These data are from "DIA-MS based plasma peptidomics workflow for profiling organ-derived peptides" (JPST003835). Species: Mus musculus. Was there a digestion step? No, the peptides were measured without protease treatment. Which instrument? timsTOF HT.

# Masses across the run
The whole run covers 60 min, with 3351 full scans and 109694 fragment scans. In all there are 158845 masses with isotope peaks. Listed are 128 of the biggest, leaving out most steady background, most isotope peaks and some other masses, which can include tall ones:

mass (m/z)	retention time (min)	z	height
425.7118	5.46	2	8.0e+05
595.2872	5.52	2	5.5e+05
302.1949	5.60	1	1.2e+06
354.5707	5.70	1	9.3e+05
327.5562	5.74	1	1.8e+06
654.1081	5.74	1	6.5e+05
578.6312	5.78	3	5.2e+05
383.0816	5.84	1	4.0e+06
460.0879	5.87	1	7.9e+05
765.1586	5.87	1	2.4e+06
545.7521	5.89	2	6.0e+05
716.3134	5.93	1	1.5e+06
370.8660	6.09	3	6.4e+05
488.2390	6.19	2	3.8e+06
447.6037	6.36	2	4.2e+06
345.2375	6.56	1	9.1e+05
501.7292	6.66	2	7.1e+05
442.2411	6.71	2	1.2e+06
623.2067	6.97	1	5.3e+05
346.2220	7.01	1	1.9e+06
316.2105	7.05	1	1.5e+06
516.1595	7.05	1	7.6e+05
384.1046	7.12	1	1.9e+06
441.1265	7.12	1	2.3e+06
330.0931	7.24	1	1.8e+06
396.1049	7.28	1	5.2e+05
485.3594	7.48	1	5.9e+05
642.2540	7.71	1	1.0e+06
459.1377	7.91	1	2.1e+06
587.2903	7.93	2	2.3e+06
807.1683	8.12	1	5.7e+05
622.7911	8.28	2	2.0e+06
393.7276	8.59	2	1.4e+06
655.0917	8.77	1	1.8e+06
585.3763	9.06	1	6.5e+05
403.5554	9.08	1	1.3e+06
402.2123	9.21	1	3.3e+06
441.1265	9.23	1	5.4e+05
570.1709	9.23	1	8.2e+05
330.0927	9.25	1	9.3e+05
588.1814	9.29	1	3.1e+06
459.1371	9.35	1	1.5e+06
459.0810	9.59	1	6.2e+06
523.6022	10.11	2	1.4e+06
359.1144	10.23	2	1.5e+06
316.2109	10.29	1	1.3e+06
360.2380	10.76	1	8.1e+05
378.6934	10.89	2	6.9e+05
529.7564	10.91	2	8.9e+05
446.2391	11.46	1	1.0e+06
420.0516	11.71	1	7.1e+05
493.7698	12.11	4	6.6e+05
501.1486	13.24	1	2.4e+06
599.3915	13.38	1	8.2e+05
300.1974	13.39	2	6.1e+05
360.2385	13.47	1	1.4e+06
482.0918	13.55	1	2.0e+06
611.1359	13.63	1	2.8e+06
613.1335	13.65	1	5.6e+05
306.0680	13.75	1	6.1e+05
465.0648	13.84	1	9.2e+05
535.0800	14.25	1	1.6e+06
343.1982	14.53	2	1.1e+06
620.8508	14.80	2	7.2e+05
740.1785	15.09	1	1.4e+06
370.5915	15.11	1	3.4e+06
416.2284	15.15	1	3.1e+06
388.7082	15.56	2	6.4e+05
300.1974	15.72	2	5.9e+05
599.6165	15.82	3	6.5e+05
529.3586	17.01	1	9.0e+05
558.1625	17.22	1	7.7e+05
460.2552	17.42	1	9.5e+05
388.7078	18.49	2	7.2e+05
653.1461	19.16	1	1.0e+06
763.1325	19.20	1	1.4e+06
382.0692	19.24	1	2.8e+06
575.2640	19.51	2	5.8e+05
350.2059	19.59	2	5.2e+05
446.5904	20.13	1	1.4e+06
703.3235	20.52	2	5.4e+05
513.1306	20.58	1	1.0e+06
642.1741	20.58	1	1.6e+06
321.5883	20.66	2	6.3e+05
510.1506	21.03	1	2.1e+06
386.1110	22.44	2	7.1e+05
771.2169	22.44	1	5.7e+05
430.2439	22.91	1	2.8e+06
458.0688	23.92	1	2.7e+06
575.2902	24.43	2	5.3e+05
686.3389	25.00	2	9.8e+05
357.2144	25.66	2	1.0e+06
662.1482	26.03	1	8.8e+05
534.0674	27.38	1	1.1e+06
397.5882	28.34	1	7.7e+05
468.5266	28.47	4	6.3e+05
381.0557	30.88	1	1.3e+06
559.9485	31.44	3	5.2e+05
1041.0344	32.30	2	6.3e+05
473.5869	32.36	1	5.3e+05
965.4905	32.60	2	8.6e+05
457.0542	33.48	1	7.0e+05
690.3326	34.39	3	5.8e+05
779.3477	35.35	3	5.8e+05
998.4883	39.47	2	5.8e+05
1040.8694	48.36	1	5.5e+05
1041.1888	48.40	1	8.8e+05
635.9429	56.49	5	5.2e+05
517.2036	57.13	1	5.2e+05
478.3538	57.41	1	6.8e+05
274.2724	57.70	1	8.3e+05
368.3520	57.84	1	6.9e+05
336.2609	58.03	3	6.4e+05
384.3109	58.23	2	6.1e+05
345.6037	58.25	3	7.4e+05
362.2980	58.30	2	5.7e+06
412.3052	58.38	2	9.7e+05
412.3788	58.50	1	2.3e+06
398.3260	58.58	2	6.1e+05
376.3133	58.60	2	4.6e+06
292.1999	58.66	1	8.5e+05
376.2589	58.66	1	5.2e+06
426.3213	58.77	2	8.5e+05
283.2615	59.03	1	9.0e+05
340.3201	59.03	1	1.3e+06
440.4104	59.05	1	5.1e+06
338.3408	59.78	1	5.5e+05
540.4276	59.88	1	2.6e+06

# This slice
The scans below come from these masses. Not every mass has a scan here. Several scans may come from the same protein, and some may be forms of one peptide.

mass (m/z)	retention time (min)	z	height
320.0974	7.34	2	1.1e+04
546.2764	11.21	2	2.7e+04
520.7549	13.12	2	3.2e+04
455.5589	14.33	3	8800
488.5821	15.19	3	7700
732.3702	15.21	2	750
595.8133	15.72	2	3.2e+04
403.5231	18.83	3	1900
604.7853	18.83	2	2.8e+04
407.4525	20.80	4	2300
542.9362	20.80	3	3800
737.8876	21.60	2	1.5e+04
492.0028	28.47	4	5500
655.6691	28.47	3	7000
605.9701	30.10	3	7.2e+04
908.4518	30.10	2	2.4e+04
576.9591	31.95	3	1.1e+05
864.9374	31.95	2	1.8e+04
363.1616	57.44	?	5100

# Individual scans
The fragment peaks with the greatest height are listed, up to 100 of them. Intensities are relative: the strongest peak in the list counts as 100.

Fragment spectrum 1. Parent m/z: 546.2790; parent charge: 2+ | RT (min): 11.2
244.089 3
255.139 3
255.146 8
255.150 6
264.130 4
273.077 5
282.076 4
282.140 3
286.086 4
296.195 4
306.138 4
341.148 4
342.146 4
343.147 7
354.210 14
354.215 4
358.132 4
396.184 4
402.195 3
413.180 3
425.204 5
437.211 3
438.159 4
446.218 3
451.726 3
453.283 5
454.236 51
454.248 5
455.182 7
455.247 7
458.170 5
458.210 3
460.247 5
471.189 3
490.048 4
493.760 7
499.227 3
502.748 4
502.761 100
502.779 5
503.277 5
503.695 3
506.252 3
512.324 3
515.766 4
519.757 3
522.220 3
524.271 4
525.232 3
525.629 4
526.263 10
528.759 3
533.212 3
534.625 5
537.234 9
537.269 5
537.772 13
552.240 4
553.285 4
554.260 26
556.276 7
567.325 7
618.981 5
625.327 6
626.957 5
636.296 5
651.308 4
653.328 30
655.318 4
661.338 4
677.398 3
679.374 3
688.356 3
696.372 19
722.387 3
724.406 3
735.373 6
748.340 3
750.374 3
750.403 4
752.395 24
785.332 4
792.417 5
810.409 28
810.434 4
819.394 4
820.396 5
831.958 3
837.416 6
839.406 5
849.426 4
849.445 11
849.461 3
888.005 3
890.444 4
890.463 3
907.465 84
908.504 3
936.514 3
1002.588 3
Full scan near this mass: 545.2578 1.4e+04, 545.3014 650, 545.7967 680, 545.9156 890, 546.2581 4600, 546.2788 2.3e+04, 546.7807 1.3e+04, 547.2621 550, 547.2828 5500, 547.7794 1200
Candidate sequences:
- SPPNENVVVH (secure)
Fragment ions: 255.146 (y_2) | 264.130 (b_3-H2O) | 282.140 (b_3) | 341.148 (internal PNE) | 354.215 (y_3) | 396.184 (b_4) | 453.283 (y_4) | 454.236 (y_8 2+) | 493.760 (y_9-H2O 2+) | 502.761 (y_9 2+) | 525.232 (b_5) | 537.269 (precursor-H2O 2+) | 537.772 (precursor-NH3 2+) | 552.240 (internal PPNEN) | 554.260 (internal PNENV) | 567.325 (y_5) | 651.308 (internal PPNENV) | 653.328 (internal PNENVV) | 696.372 (y_6) | 810.409 (y_7) | 819.394 (b_8-H2O) | 820.396 (b_8-NH3) | 837.416 (b_8) | 890.444 (y_8-NH3) | 907.465 (y_8)

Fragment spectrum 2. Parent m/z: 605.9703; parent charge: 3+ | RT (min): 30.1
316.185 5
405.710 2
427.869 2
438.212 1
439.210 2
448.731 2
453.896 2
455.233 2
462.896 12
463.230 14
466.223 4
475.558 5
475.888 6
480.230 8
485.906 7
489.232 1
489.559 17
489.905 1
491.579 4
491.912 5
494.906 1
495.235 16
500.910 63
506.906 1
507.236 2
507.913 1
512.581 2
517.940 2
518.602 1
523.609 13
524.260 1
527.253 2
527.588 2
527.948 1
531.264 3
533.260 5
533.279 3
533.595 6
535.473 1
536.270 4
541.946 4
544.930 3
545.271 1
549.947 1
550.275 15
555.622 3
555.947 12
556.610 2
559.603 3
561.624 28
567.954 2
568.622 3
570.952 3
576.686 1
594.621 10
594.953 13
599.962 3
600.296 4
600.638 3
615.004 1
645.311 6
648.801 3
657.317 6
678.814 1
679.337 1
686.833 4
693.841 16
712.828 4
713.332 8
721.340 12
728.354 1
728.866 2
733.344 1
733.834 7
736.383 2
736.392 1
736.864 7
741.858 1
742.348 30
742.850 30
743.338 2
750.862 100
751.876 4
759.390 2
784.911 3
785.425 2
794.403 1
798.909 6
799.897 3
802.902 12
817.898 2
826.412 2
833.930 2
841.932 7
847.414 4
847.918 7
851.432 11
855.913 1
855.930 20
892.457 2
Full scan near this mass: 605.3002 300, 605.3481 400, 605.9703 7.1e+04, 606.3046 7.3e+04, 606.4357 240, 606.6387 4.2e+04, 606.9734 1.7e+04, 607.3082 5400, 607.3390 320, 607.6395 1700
Candidate sequences:
- NPSRPWWERYQPIS (secure)
Fragment ions: 316.185 (y_3) | 438.212 (b_4-NH3) | 455.233 (b_4) | 527.253 (b_8 2+) | 531.264 (y_8-NH3 2+) | 567.954 (y_13 3+) | 599.962 (precursor-H2O 3+) | 600.296 (precursor-NH3 3+) | 686.833 (b_10 2+) | 721.340 (b_6-NH3) | 741.858 (b_11-H2O 2+) | 742.348 (b_11-NH3 2+) | 742.850 (b_11-NH3 2+ 13C) | 750.862 (b_11 2+) | 759.390 (y_11 2+) | 794.403 (y_12-NH3 2+) | 802.902 (y_12 2+) | 847.414 (b_13-NH3 2+) | 847.918 (b_13-NH3 2+ 13C) | 851.432 (y_13 2+) | 855.930 (b_13 2+) | 892.457 (y_7)

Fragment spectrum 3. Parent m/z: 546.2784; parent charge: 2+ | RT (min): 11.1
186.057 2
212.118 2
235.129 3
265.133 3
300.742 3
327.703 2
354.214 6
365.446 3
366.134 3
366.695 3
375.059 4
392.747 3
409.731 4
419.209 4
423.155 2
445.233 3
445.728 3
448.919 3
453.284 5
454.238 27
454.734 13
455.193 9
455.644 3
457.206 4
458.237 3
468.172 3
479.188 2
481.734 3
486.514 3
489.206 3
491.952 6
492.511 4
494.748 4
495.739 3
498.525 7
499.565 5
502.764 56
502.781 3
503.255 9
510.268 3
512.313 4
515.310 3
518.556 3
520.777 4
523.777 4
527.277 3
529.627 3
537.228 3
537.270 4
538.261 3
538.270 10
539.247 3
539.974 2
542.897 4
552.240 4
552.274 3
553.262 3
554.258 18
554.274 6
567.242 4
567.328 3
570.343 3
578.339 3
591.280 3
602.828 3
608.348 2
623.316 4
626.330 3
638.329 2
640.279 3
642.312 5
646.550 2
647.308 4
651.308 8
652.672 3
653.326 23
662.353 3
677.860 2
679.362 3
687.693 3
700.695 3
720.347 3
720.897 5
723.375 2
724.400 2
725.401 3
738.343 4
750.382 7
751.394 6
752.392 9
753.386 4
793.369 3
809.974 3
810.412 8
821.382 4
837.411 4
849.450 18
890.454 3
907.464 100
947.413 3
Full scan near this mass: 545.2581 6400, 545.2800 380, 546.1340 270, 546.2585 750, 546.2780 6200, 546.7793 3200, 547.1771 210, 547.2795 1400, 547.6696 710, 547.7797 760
Same precursor as scan 1 and at about the same time. Recurring here: scan 1's b_8, y_3, y_4, y_5, y_7, y_8, y_8 2+ and y_9 2+.
Candidate sequences:
- SPPNENVVVH (secure)
Fragment ions: 354.214 (y_3) | 445.233 (y_8-H2O 2+) | 445.728 (y_8-NH3 2+) | 453.284 (y_4) | 454.238 (y_8 2+) | 455.193 (internal PNEN) | 457.206 (internal NENV) | 502.764 (y_9 2+) | 537.270 (precursor-H2O 2+) | 552.240 (internal PPNEN) | 554.258 (internal PNENV) | 567.328 (y_5) | 651.308 (internal PPNENV) | 653.326 (internal PNENVV) | 738.343 (b_7) | 810.412 (y_7) | 837.411 (b_8) | 907.464 (y_8)

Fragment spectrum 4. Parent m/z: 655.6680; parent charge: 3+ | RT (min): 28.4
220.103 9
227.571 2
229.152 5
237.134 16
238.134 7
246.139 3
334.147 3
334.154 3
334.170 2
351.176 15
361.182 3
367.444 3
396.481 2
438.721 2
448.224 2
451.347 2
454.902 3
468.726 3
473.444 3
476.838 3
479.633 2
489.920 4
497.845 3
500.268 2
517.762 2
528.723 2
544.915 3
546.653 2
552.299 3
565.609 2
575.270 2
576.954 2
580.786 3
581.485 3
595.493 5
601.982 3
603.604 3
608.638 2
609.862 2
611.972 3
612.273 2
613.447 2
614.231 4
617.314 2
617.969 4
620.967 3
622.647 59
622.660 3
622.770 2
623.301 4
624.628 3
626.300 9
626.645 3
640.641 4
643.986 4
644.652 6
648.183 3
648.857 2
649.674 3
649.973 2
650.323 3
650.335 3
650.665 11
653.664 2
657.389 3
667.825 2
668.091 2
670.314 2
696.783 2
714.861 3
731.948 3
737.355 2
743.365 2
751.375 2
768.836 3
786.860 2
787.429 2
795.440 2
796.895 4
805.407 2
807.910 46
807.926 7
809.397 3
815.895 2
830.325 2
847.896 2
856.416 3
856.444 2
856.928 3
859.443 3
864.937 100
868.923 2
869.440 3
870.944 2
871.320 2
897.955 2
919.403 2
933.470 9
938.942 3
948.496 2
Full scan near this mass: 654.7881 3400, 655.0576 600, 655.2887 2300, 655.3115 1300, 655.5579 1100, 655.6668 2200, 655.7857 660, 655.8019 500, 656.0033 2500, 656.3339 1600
Candidate sequences:
- VHNPSRPWWERYQPI (probable)
Fragment ions: 229.152 (y_2) | 237.134 (b_2) | 334.154 (b_3-NH3) | 351.176 (b_3) | 448.224 (b_4) | 576.954 (y_13 3+) | 580.786 (b_9 2+) | 649.674 (precursor-H2O 3+) | 714.861 (b_11-NH3 2+) | 805.407 (y_6) | 807.910 (y_12 2+) | 856.416 (y_13-NH3 2+) | 864.937 (y_13 2+) | 868.923 (b_13 2+) | 933.470 (y_14 2+)

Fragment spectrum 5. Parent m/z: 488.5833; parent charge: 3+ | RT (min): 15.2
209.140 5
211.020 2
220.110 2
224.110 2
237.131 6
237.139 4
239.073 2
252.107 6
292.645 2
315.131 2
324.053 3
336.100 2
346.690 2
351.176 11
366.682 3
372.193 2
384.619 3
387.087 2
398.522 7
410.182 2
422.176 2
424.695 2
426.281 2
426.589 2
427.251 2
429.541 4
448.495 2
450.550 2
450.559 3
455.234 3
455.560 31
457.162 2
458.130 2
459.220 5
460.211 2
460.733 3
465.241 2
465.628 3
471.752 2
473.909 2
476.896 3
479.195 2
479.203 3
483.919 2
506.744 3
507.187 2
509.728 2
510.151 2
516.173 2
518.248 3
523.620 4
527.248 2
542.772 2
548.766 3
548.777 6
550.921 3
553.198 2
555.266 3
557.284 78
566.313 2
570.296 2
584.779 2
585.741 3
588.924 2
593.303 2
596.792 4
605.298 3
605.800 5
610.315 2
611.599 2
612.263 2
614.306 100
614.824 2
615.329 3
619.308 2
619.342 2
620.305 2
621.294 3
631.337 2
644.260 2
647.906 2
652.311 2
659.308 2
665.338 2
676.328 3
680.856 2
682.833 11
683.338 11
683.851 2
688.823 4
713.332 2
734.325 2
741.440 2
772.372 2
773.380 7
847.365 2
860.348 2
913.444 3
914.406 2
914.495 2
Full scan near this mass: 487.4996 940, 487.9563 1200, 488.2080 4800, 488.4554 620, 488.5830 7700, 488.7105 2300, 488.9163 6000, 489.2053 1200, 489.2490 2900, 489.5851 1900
Against scan 4, this peptide measures about 501.25 Da lighter. Shared peaks include that scan's b_2 and b_3. Moved by the same mass, divided by the ion's charge: scan 4's y_12 2+ to 557.284 (y_8 2+ here), y_13 2+ to 614.306 (y_9 2+ here), y_14 2+ to 682.833 (y_10 2+ here).
Candidate sequences:
- VHNPSRPWWER (secure)
Fragment ions: 209.140 (a_2) | 237.131 (b_2) | 252.107 (internal HN) | 351.176 (b_3) | 455.234 (internal NPSR) | 455.560 (y_10 3+) | 465.241 (y_6 2+) | 548.766 (y_8-NH3 2+) | 557.284 (y_8 2+) | 605.298 (y_9-H2O 2+) | 605.800 (y_9-NH3 2+) | 614.306 (y_9 2+) | 676.328 (y_4) | 682.833 (y_10 2+) | 683.338 (y_10 2+ 13C) | 773.380 (y_5)

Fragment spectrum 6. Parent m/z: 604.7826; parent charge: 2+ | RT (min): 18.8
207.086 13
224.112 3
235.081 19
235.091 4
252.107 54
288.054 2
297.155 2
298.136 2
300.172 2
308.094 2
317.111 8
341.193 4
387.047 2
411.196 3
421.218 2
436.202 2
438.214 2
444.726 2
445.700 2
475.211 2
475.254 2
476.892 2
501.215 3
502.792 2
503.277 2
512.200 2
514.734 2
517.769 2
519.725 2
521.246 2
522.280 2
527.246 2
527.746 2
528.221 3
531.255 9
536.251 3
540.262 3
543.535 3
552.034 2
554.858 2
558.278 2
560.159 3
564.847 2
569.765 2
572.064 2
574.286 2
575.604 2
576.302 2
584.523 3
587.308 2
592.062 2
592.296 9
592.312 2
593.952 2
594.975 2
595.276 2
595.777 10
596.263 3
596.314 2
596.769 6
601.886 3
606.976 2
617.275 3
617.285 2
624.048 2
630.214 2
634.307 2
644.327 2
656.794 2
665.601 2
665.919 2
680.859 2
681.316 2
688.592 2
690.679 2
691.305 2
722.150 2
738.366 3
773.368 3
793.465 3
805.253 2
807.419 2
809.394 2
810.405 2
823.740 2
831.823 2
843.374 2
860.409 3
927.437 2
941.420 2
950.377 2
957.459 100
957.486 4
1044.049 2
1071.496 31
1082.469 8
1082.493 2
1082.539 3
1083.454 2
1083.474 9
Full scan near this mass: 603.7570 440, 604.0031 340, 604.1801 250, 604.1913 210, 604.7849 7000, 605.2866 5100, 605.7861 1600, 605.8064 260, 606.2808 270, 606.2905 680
Candidate sequences:
- HNPSRPWWE (secure)
Fragment ions: 224.112 (a_2) | 235.081 (b_2-NH3) | 252.107 (b_2) | 341.193 (internal PSR) | 436.202 (b_4) | 438.214 (b_7 2+) | 527.246 (y_8-H2O 2+) | 527.746 (y_8-NH3 2+) | 531.255 (b_8 2+) | 536.251 (y_8 2+) | 574.286 (b_5-H2O) | 592.296 (b_5) | 595.777 (precursor-H2O 2+) | 596.263 (precursor-NH3 2+) | 617.275 (y_4) | 773.368 (y_5) | 810.405 (internal PSRPWW) | 843.374 (y_6-NH3) | 860.409 (y_6) | 957.459 (y_7) | 1071.496 (y_8)

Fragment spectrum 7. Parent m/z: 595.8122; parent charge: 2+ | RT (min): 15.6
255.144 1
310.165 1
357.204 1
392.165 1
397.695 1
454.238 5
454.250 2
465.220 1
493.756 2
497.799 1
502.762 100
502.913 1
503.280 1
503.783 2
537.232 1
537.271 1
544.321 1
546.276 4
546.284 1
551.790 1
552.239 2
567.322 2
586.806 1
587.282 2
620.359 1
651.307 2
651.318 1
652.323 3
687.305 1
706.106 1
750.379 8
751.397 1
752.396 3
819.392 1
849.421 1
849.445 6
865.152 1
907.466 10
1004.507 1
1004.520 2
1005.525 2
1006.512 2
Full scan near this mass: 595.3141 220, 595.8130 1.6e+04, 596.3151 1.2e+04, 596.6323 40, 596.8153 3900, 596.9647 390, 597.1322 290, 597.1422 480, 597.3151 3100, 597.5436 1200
Compared with scan 1, the neutral mass is about 99.07 Da heavier. The peaks in common include scan 1's y_2, y_5, y_8, y_8 2+ and y_9 2+.
Candidate sequences:
- VSPPNENVVVH (secure)
Fragment ions: 255.144 (y_2) | 454.238 (y_8 2+) | 493.756 (y_9-H2O 2+) | 502.762 (y_9 2+) | 537.271 (y_10-H2O 2+) | 546.276 (y_10 2+) | 552.239 (internal PPNEN) | 567.322 (y_5) | 586.806 (precursor-H2O 2+) | 651.307 (internal PPNENV) | 819.392 (b_8-H2O) | 907.466 (y_8) | 1004.520 (y_9) | 1005.525 (y_9 13C)

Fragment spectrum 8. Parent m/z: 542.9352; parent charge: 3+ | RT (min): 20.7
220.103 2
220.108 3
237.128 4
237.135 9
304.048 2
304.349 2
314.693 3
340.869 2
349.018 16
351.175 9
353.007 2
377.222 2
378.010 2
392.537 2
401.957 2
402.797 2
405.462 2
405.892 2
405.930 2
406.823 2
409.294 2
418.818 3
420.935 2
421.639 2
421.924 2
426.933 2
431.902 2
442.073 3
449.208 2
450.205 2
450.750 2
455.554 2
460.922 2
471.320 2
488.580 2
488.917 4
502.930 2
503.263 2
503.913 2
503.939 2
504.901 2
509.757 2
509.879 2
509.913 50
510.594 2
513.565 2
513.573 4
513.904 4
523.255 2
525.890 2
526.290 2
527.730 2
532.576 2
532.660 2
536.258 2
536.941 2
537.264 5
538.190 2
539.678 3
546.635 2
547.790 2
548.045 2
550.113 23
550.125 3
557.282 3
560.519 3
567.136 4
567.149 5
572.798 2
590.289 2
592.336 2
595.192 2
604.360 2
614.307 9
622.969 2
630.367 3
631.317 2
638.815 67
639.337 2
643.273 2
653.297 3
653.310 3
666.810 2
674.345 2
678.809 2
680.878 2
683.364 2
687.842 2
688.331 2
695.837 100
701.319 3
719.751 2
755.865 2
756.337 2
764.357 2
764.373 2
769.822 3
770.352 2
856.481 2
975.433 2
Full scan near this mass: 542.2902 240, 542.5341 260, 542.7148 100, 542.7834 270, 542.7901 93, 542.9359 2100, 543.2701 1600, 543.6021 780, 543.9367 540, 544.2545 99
Compared with scan 5, this peptide measures about 163.06 Da heavier. The peaks in common include scan 5's b_2 and b_3. Shifted by that mass, divided by the ion's charge: that scan's y_8 2+ to 638.815 (y_9 2+ here), y_9 2+ to 695.837 (y_10 2+ here), y_10 2+ to 764.373 (y_11 2+ here), y_10 3+ to 509.913 (y_11 3+ here).
Candidate sequences:
- VHNPSRPWWERY (probable)
Fragment ions: 237.135 (b_2) | 351.175 (b_3) | 509.913 (y_11 3+) | 537.264 (precursor-NH3 3+) | 590.289 (y_8 2+) | 638.815 (y_9 2+) | 653.310 (y_4) | 695.837 (y_10 2+) | 764.373 (y_11 2+)

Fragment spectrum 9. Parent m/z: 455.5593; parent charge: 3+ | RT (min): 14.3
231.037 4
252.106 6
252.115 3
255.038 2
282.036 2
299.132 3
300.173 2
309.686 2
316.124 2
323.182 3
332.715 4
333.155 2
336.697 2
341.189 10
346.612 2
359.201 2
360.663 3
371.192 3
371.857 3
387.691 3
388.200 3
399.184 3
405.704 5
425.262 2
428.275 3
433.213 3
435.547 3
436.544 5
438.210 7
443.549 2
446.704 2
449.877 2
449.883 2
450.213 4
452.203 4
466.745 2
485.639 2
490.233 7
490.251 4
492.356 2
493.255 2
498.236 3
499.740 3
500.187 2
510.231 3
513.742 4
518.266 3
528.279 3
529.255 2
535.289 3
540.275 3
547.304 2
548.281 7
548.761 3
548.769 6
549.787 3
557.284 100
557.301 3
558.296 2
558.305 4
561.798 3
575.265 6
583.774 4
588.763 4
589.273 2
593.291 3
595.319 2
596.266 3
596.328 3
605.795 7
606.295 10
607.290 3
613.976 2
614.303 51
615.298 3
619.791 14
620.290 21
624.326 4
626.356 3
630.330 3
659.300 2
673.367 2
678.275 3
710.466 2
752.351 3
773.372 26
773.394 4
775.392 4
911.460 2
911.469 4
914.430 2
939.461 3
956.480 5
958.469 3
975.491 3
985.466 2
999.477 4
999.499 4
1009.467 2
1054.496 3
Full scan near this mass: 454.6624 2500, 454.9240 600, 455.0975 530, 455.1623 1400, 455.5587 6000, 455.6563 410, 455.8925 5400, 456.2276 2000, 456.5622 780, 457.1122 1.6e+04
Against scan 5, this peptide measures about 99.07 Da lighter. Recurring here: that scan's y_5, y_8 2+ and y_9 2+. Moved by the same mass: scan 5's b_3 to 252.106 (b_2 here).
Candidate sequences:
- HNPSRPWWER (probable)
Fragment ions: 252.106 (b_2) | 299.132 (internal NPS) | 323.182 (internal PSR-H2O) | 341.189 (internal PSR) | 371.857 (y_8 3+) | 438.210 (b_7 2+) | 449.883 (precursor-NH3 3+) | 450.213 (precursor-NH3 3+ 13C) | 490.233 (y_3) | 499.740 (y_7-H2O 2+) | 548.281 (y_8-H2O 2+) | 548.769 (y_8-NH3 2+) | 557.284 (y_8 2+) | 575.265 (b_5-NH3) | 605.795 (y_9-NH3 2+) | 606.295 (y_9-NH3 2+ 13C) | 614.303 (y_9 2+) | 659.300 (y_4-NH3) | 773.372 (y_5) | 911.460 (y_6-H2O) | 999.477 (y_7-NH3)

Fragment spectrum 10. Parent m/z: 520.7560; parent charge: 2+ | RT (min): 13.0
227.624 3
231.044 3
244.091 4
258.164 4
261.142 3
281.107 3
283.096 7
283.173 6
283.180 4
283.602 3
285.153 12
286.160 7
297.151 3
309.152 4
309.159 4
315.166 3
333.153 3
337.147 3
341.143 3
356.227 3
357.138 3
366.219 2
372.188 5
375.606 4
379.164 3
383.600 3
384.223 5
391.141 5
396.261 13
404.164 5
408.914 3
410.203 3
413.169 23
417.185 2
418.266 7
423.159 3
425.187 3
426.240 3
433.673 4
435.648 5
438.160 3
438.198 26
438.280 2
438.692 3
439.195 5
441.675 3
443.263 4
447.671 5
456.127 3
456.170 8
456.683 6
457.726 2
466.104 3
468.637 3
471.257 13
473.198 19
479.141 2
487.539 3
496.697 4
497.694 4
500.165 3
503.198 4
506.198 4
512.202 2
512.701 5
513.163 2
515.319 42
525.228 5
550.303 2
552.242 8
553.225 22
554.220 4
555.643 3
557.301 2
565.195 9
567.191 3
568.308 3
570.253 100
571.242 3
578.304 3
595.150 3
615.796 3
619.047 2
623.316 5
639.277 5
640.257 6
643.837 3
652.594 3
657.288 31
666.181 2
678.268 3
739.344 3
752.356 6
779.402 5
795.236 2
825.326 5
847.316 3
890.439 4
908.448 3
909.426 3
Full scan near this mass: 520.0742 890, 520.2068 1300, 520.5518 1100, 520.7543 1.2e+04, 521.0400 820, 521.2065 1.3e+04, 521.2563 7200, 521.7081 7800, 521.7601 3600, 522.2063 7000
Candidate sequences:
- GVQVSPPNEN (secure)
Fragment ions: 244.091 (y_2-H2O) | 285.153 (b_3) | 315.166 (internal QVS) | 341.143 (internal PNE) | 356.227 (a_4) | 366.219 (b_4-H2O) | 384.223 (b_4) | 438.198 (internal PPNE) | 443.263 (a_5) | 456.170 (y_4-NH3) | 471.257 (b_5) | 473.198 (y_4) | 550.303 (b_6-H2O) | 552.242 (y_5-H2O) | 553.225 (y_5-NH3) | 568.308 (b_6) | 570.253 (y_5) | 639.277 (y_6-H2O) | 640.257 (y_6-NH3) | 657.288 (y_6) | 779.402 (b_8) | 890.439 (b_9-H2O) | 908.448 (b_9)

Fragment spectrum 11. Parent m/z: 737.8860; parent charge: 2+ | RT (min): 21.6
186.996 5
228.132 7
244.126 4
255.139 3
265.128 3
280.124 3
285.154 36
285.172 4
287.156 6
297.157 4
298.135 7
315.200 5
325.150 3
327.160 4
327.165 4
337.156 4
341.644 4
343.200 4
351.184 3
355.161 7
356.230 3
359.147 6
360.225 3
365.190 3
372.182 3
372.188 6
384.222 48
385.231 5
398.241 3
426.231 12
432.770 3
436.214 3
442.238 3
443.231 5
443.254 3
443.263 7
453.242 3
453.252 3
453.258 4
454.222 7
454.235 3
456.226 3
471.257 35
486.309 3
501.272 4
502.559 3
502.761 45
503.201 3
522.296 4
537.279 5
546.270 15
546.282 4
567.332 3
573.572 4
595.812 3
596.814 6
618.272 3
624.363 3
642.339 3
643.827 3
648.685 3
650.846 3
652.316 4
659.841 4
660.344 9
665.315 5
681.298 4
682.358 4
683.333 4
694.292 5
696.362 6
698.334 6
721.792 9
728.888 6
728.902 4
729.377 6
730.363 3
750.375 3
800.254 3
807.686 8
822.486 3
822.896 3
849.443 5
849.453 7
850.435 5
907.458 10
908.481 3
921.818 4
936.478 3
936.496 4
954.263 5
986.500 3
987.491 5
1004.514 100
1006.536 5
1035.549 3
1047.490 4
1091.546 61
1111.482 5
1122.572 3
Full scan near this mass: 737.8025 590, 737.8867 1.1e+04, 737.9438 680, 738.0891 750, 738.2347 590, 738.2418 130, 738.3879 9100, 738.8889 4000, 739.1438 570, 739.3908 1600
Compared with scan 7, this peptide measures about 284.15 Da heavier. Shared peaks include that scan's y_5, y_8, y_8 2+, y_9, y_9 2+ and y_10 2+.
Candidate sequences:
- GVQVSPPNENVVVH (secure)
Fragment ions: 285.154 (b_3) | 356.230 (a_4) | 384.222 (b_4) | 443.263 (a_5) | 453.242 (b_5-H2O) | 454.235 (y_8 2+) | 471.257 (b_5) | 502.761 (y_9 2+) | 537.279 (y_10-H2O 2+) | 546.282 (y_10 2+) | 567.332 (y_5) | 595.812 (y_11 2+) | 650.846 (y_12-H2O 2+) | 659.841 (y_12 2+) | 696.362 (y_6) | 728.888 (precursor-H2O 2+) | 729.377 (precursor-NH3 2+) | 907.458 (y_8) | 986.500 (y_9-H2O) | 987.491 (y_9-NH3) | 1004.514 (y_9) | 1091.546 (y_10)

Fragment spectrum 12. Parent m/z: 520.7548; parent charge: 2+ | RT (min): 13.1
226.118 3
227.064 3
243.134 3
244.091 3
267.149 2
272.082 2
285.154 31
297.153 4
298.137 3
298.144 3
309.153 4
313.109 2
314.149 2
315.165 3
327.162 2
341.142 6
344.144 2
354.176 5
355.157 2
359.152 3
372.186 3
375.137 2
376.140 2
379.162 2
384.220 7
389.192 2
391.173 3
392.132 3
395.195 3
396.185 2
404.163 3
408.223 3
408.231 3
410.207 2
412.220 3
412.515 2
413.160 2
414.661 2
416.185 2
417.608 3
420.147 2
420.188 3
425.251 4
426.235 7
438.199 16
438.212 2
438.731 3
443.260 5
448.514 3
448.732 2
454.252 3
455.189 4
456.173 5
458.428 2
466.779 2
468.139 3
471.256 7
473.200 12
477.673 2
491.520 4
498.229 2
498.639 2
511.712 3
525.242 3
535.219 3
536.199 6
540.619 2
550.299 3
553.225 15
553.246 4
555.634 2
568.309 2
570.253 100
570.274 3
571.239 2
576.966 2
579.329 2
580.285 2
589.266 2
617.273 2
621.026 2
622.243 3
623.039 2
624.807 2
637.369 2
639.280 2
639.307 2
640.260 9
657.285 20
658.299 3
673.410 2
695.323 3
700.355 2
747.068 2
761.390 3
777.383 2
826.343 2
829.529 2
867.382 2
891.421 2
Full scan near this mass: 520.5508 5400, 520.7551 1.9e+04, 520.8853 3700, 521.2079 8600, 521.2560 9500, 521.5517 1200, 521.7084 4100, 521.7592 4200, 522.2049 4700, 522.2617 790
Same precursor as scan 10 and at about the same time. Shared peaks include that scan's b_3, b_4, b_5, b_6, y_4, y_5 and y_6.
Candidate sequences:
- GVQVSPPNEN (secure)
Fragment ions: 244.091 (y_2-H2O) | 267.149 (b_3-H2O) | 285.154 (b_3) | 315.165 (internal QVS) | 384.220 (b_4) | 396.185 (internal SPPN) | 412.220 (internal QVSP) | 438.199 (internal PPNE) | 443.260 (a_5) | 455.189 (y_4-H2O) | 456.173 (y_4-NH3) | 471.256 (b_5) | 473.200 (y_4) | 550.299 (b_6-H2O) | 553.225 (y_5-NH3) | 568.309 (b_6) | 570.253 (y_5) | 639.280 (y_6-H2O) | 640.260 (y_6-NH3) | 657.285 (y_6) | 761.390 (b_8-H2O) | 867.382 (y_8-NH3) | 891.421 (b_9-NH3)

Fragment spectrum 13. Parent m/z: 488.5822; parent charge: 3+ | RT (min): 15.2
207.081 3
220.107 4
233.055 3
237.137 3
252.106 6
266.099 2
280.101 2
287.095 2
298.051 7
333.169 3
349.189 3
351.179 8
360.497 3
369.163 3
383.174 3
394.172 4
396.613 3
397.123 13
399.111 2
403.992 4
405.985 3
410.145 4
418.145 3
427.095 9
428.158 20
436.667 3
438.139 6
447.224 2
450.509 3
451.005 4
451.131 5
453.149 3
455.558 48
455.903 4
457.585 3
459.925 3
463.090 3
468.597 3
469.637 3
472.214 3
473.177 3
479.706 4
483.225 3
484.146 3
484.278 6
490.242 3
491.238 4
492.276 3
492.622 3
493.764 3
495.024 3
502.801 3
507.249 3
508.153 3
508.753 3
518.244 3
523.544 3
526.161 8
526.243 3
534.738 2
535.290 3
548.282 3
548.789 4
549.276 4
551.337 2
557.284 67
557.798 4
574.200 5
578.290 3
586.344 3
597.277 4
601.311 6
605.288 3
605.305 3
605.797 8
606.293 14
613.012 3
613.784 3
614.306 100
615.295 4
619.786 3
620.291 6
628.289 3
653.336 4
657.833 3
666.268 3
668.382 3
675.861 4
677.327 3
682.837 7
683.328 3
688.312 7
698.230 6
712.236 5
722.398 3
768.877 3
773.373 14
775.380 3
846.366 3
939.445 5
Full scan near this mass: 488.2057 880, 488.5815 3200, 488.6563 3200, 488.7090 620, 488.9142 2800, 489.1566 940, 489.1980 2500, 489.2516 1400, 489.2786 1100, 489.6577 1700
Same precursor as scan 5 and at about the same time. Shared peaks include that scan's b_2, b_3, y_5, y_8 2+, y_9 2+, y_10 2+ and y_10 3+.
Candidate sequences:
- VHNPSRPWWER (secure)
Fragment ions: 237.137 (b_2) | 333.169 (b_3-H2O) | 351.179 (b_3) | 455.558 (y_10 3+) | 490.242 (y_3) | 508.753 (y_7 2+) | 548.282 (y_8-H2O 2+) | 557.284 (y_8 2+) | 605.305 (y_9-H2O 2+) | 605.797 (y_9-NH3 2+) | 614.306 (y_9 2+) | 682.837 (y_10 2+) | 773.373 (y_5)

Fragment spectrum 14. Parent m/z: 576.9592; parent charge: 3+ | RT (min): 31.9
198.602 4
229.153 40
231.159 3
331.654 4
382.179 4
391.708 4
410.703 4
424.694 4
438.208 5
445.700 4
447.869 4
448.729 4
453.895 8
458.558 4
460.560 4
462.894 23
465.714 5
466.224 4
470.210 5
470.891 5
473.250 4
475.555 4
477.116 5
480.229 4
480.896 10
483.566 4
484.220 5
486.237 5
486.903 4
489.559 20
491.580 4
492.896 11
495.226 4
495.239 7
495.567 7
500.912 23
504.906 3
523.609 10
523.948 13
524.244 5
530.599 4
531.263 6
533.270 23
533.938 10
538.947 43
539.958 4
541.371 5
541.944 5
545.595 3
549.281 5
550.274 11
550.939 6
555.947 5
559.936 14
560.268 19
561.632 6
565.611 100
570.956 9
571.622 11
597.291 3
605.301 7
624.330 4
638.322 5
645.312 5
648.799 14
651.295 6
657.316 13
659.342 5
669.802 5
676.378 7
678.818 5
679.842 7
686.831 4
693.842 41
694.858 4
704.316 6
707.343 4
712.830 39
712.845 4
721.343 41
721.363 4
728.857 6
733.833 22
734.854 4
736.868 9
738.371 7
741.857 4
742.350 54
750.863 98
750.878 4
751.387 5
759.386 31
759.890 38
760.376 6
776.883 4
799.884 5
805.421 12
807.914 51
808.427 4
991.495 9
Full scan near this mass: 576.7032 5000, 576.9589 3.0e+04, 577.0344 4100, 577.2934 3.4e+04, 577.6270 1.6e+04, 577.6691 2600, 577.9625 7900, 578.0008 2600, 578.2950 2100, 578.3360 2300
Compared with scan 2, the neutral mass is about 87.03 Da lighter. Recurring here: that scan's b_10 2+ and b_11 2+. Moved by the same mass, divided by the ion's charge: that scan's y_3 to 229.153 (y_2 here), y_7 to 805.421 (y_6 here), y_12 2+ to 759.386 (y_11 2+ here), y_13 2+ to 807.914 (y_12 2+ here), y_13 3+ to 538.947 (y_12 3+ here).
Candidate sequences:
- NPSRPWWERYQPI (secure)
Fragment ions: 229.153 (y_2) | 438.208 (b_4-NH3) | 538.947 (y_12 3+) | 570.956 (precursor-H2O 3+) | 605.301 (b_9 2+) | 624.330 (internal PSRPW) | 676.378 (y_5) | 686.831 (b_10 2+) | 721.343 (b_6-NH3) | 738.371 (b_6) | 741.857 (b_11-H2O 2+) | 742.350 (b_11-NH3 2+) | 750.863 (b_11 2+) | 750.878 (y_11-NH3 2+) | 759.386 (y_11 2+) | 759.890 (y_11 2+ 13C) | 805.421 (y_6) | 807.914 (y_12 2+) | 991.495 (y_7)

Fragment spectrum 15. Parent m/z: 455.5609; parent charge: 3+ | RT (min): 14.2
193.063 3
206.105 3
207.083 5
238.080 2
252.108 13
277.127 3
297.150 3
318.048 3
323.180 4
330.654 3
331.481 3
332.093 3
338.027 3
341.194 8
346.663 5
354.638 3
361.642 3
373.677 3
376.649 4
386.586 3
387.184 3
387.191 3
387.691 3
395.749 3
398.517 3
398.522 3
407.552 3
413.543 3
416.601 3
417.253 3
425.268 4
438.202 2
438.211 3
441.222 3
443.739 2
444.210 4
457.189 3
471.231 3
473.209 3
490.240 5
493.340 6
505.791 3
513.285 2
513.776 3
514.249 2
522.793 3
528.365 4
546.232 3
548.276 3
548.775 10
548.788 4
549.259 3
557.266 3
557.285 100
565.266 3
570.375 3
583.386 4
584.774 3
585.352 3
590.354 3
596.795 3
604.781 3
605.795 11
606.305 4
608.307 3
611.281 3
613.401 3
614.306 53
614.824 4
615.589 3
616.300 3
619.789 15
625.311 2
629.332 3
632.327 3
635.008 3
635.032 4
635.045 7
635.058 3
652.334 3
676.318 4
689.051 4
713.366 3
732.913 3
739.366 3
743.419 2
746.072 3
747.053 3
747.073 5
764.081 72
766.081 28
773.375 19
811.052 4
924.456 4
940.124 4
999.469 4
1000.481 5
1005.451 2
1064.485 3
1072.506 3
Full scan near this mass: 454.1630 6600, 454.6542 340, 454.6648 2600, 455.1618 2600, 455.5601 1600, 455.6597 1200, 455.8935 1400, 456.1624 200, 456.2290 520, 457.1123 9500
Same precursor as scan 9 and at about the same time. Recurring here: that scan's b_2, b_7 2+, y_3, y_5, y_8 2+ and y_9 2+.
Candidate sequences:
- HNPSRPWWER (secure)
Fragment ions: 252.108 (b_2) | 323.180 (internal PSR-H2O) | 341.194 (internal PSR) | 387.191 (y_5 2+) | 438.211 (b_7 2+) | 473.209 (y_3-NH3) | 490.240 (y_3) | 548.276 (y_8-H2O 2+) | 548.775 (y_8-NH3 2+) | 557.285 (y_8 2+) | 605.795 (y_9-NH3 2+) | 614.306 (y_9 2+) | 676.318 (y_4) | 773.375 (y_5) | 999.469 (y_7-NH3)

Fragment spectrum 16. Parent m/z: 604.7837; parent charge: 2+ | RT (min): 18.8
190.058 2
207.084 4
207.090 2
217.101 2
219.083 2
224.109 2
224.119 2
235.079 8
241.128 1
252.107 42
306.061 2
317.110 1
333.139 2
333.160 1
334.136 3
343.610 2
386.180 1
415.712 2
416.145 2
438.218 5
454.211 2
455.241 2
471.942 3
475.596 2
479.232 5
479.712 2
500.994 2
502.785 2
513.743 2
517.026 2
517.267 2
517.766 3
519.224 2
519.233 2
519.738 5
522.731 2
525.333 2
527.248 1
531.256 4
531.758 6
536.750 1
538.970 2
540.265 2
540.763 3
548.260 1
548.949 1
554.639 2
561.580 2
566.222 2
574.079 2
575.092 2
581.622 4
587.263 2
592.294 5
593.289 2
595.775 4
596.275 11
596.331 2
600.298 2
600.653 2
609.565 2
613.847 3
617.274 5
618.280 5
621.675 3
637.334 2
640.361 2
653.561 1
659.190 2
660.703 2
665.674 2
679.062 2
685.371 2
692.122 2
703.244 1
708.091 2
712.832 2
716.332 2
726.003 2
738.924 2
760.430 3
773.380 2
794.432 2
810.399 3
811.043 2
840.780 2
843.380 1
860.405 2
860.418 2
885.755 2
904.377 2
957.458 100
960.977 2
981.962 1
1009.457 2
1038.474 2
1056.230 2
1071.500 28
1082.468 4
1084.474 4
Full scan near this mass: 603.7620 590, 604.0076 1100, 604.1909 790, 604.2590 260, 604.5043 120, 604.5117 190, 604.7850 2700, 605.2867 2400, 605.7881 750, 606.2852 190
The same precursor as scan 6 and at about the same time. Recurring here: that scan's b_5, b_7 2+, b_8 2+, y_4, y_5, y_6, y_7 and y_8.
Candidate sequences:
- HNPSRPWWE (secure)
Fragment ions: 235.079 (b_2-NH3) | 252.107 (b_2) | 334.136 (y_2) | 438.218 (b_7 2+) | 479.232 (y_7 2+) | 527.248 (y_8-H2O 2+) | 531.256 (b_8 2+) | 592.294 (b_5) | 595.775 (precursor-H2O 2+) | 596.275 (precursor-NH3 2+) | 617.274 (y_4) | 773.380 (y_5) | 810.399 (internal PSRPWW) | 843.380 (y_6-NH3) | 860.405 (y_6) | 957.458 (y_7) | 1071.500 (y_8)

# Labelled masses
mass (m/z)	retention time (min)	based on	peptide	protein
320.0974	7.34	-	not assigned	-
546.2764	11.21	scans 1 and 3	SPPNENVVVH	Amy2a5
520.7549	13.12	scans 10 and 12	GVQVSPPNEN	Amy2a5 (or a close relative)
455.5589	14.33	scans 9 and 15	HNPSRPWWER	Amy2a5
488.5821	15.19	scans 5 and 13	VHNPSRPWWER	Amy2a5
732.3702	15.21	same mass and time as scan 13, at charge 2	VHNPSRPWWER	Amy2a5
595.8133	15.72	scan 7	VSPPNENVVVH	Amy2a5
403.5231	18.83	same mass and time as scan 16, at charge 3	HNPSRPWWE	Amy2a5
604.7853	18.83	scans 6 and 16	HNPSRPWWE	Amy2a5
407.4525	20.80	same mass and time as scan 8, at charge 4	VHNPSRPWWERY	Amy2a5
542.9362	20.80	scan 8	VHNPSRPWWERY	Amy2a5
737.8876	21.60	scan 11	GVQVSPPNENVVVH	Amy2a5
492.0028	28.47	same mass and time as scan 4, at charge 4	VHNPSRPWWERYQPI	Amy2a5
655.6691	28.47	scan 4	VHNPSRPWWERYQPI	Amy2a5
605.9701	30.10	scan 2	NPSRPWWERYQPIS	Amy2a5
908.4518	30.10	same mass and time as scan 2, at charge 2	NPSRPWWERYQPIS	Amy2a5
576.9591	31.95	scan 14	NPSRPWWERYQPI	Amy2a5
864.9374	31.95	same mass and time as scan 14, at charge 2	NPSRPWWERYQPI	Amy2a5
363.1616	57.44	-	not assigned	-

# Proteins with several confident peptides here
- Scans 1, 2, 3, 4, 5, 6, 7, 8, 9, 10, 11, 12, 13, 14, 15 and 16: 11 peptides of Pancreatic alpha-amylase 2a5 (Amy2a5, P00688). These scans cover residues 54-81 of its 508 residues. 1 of the peptides could also come from a close relative.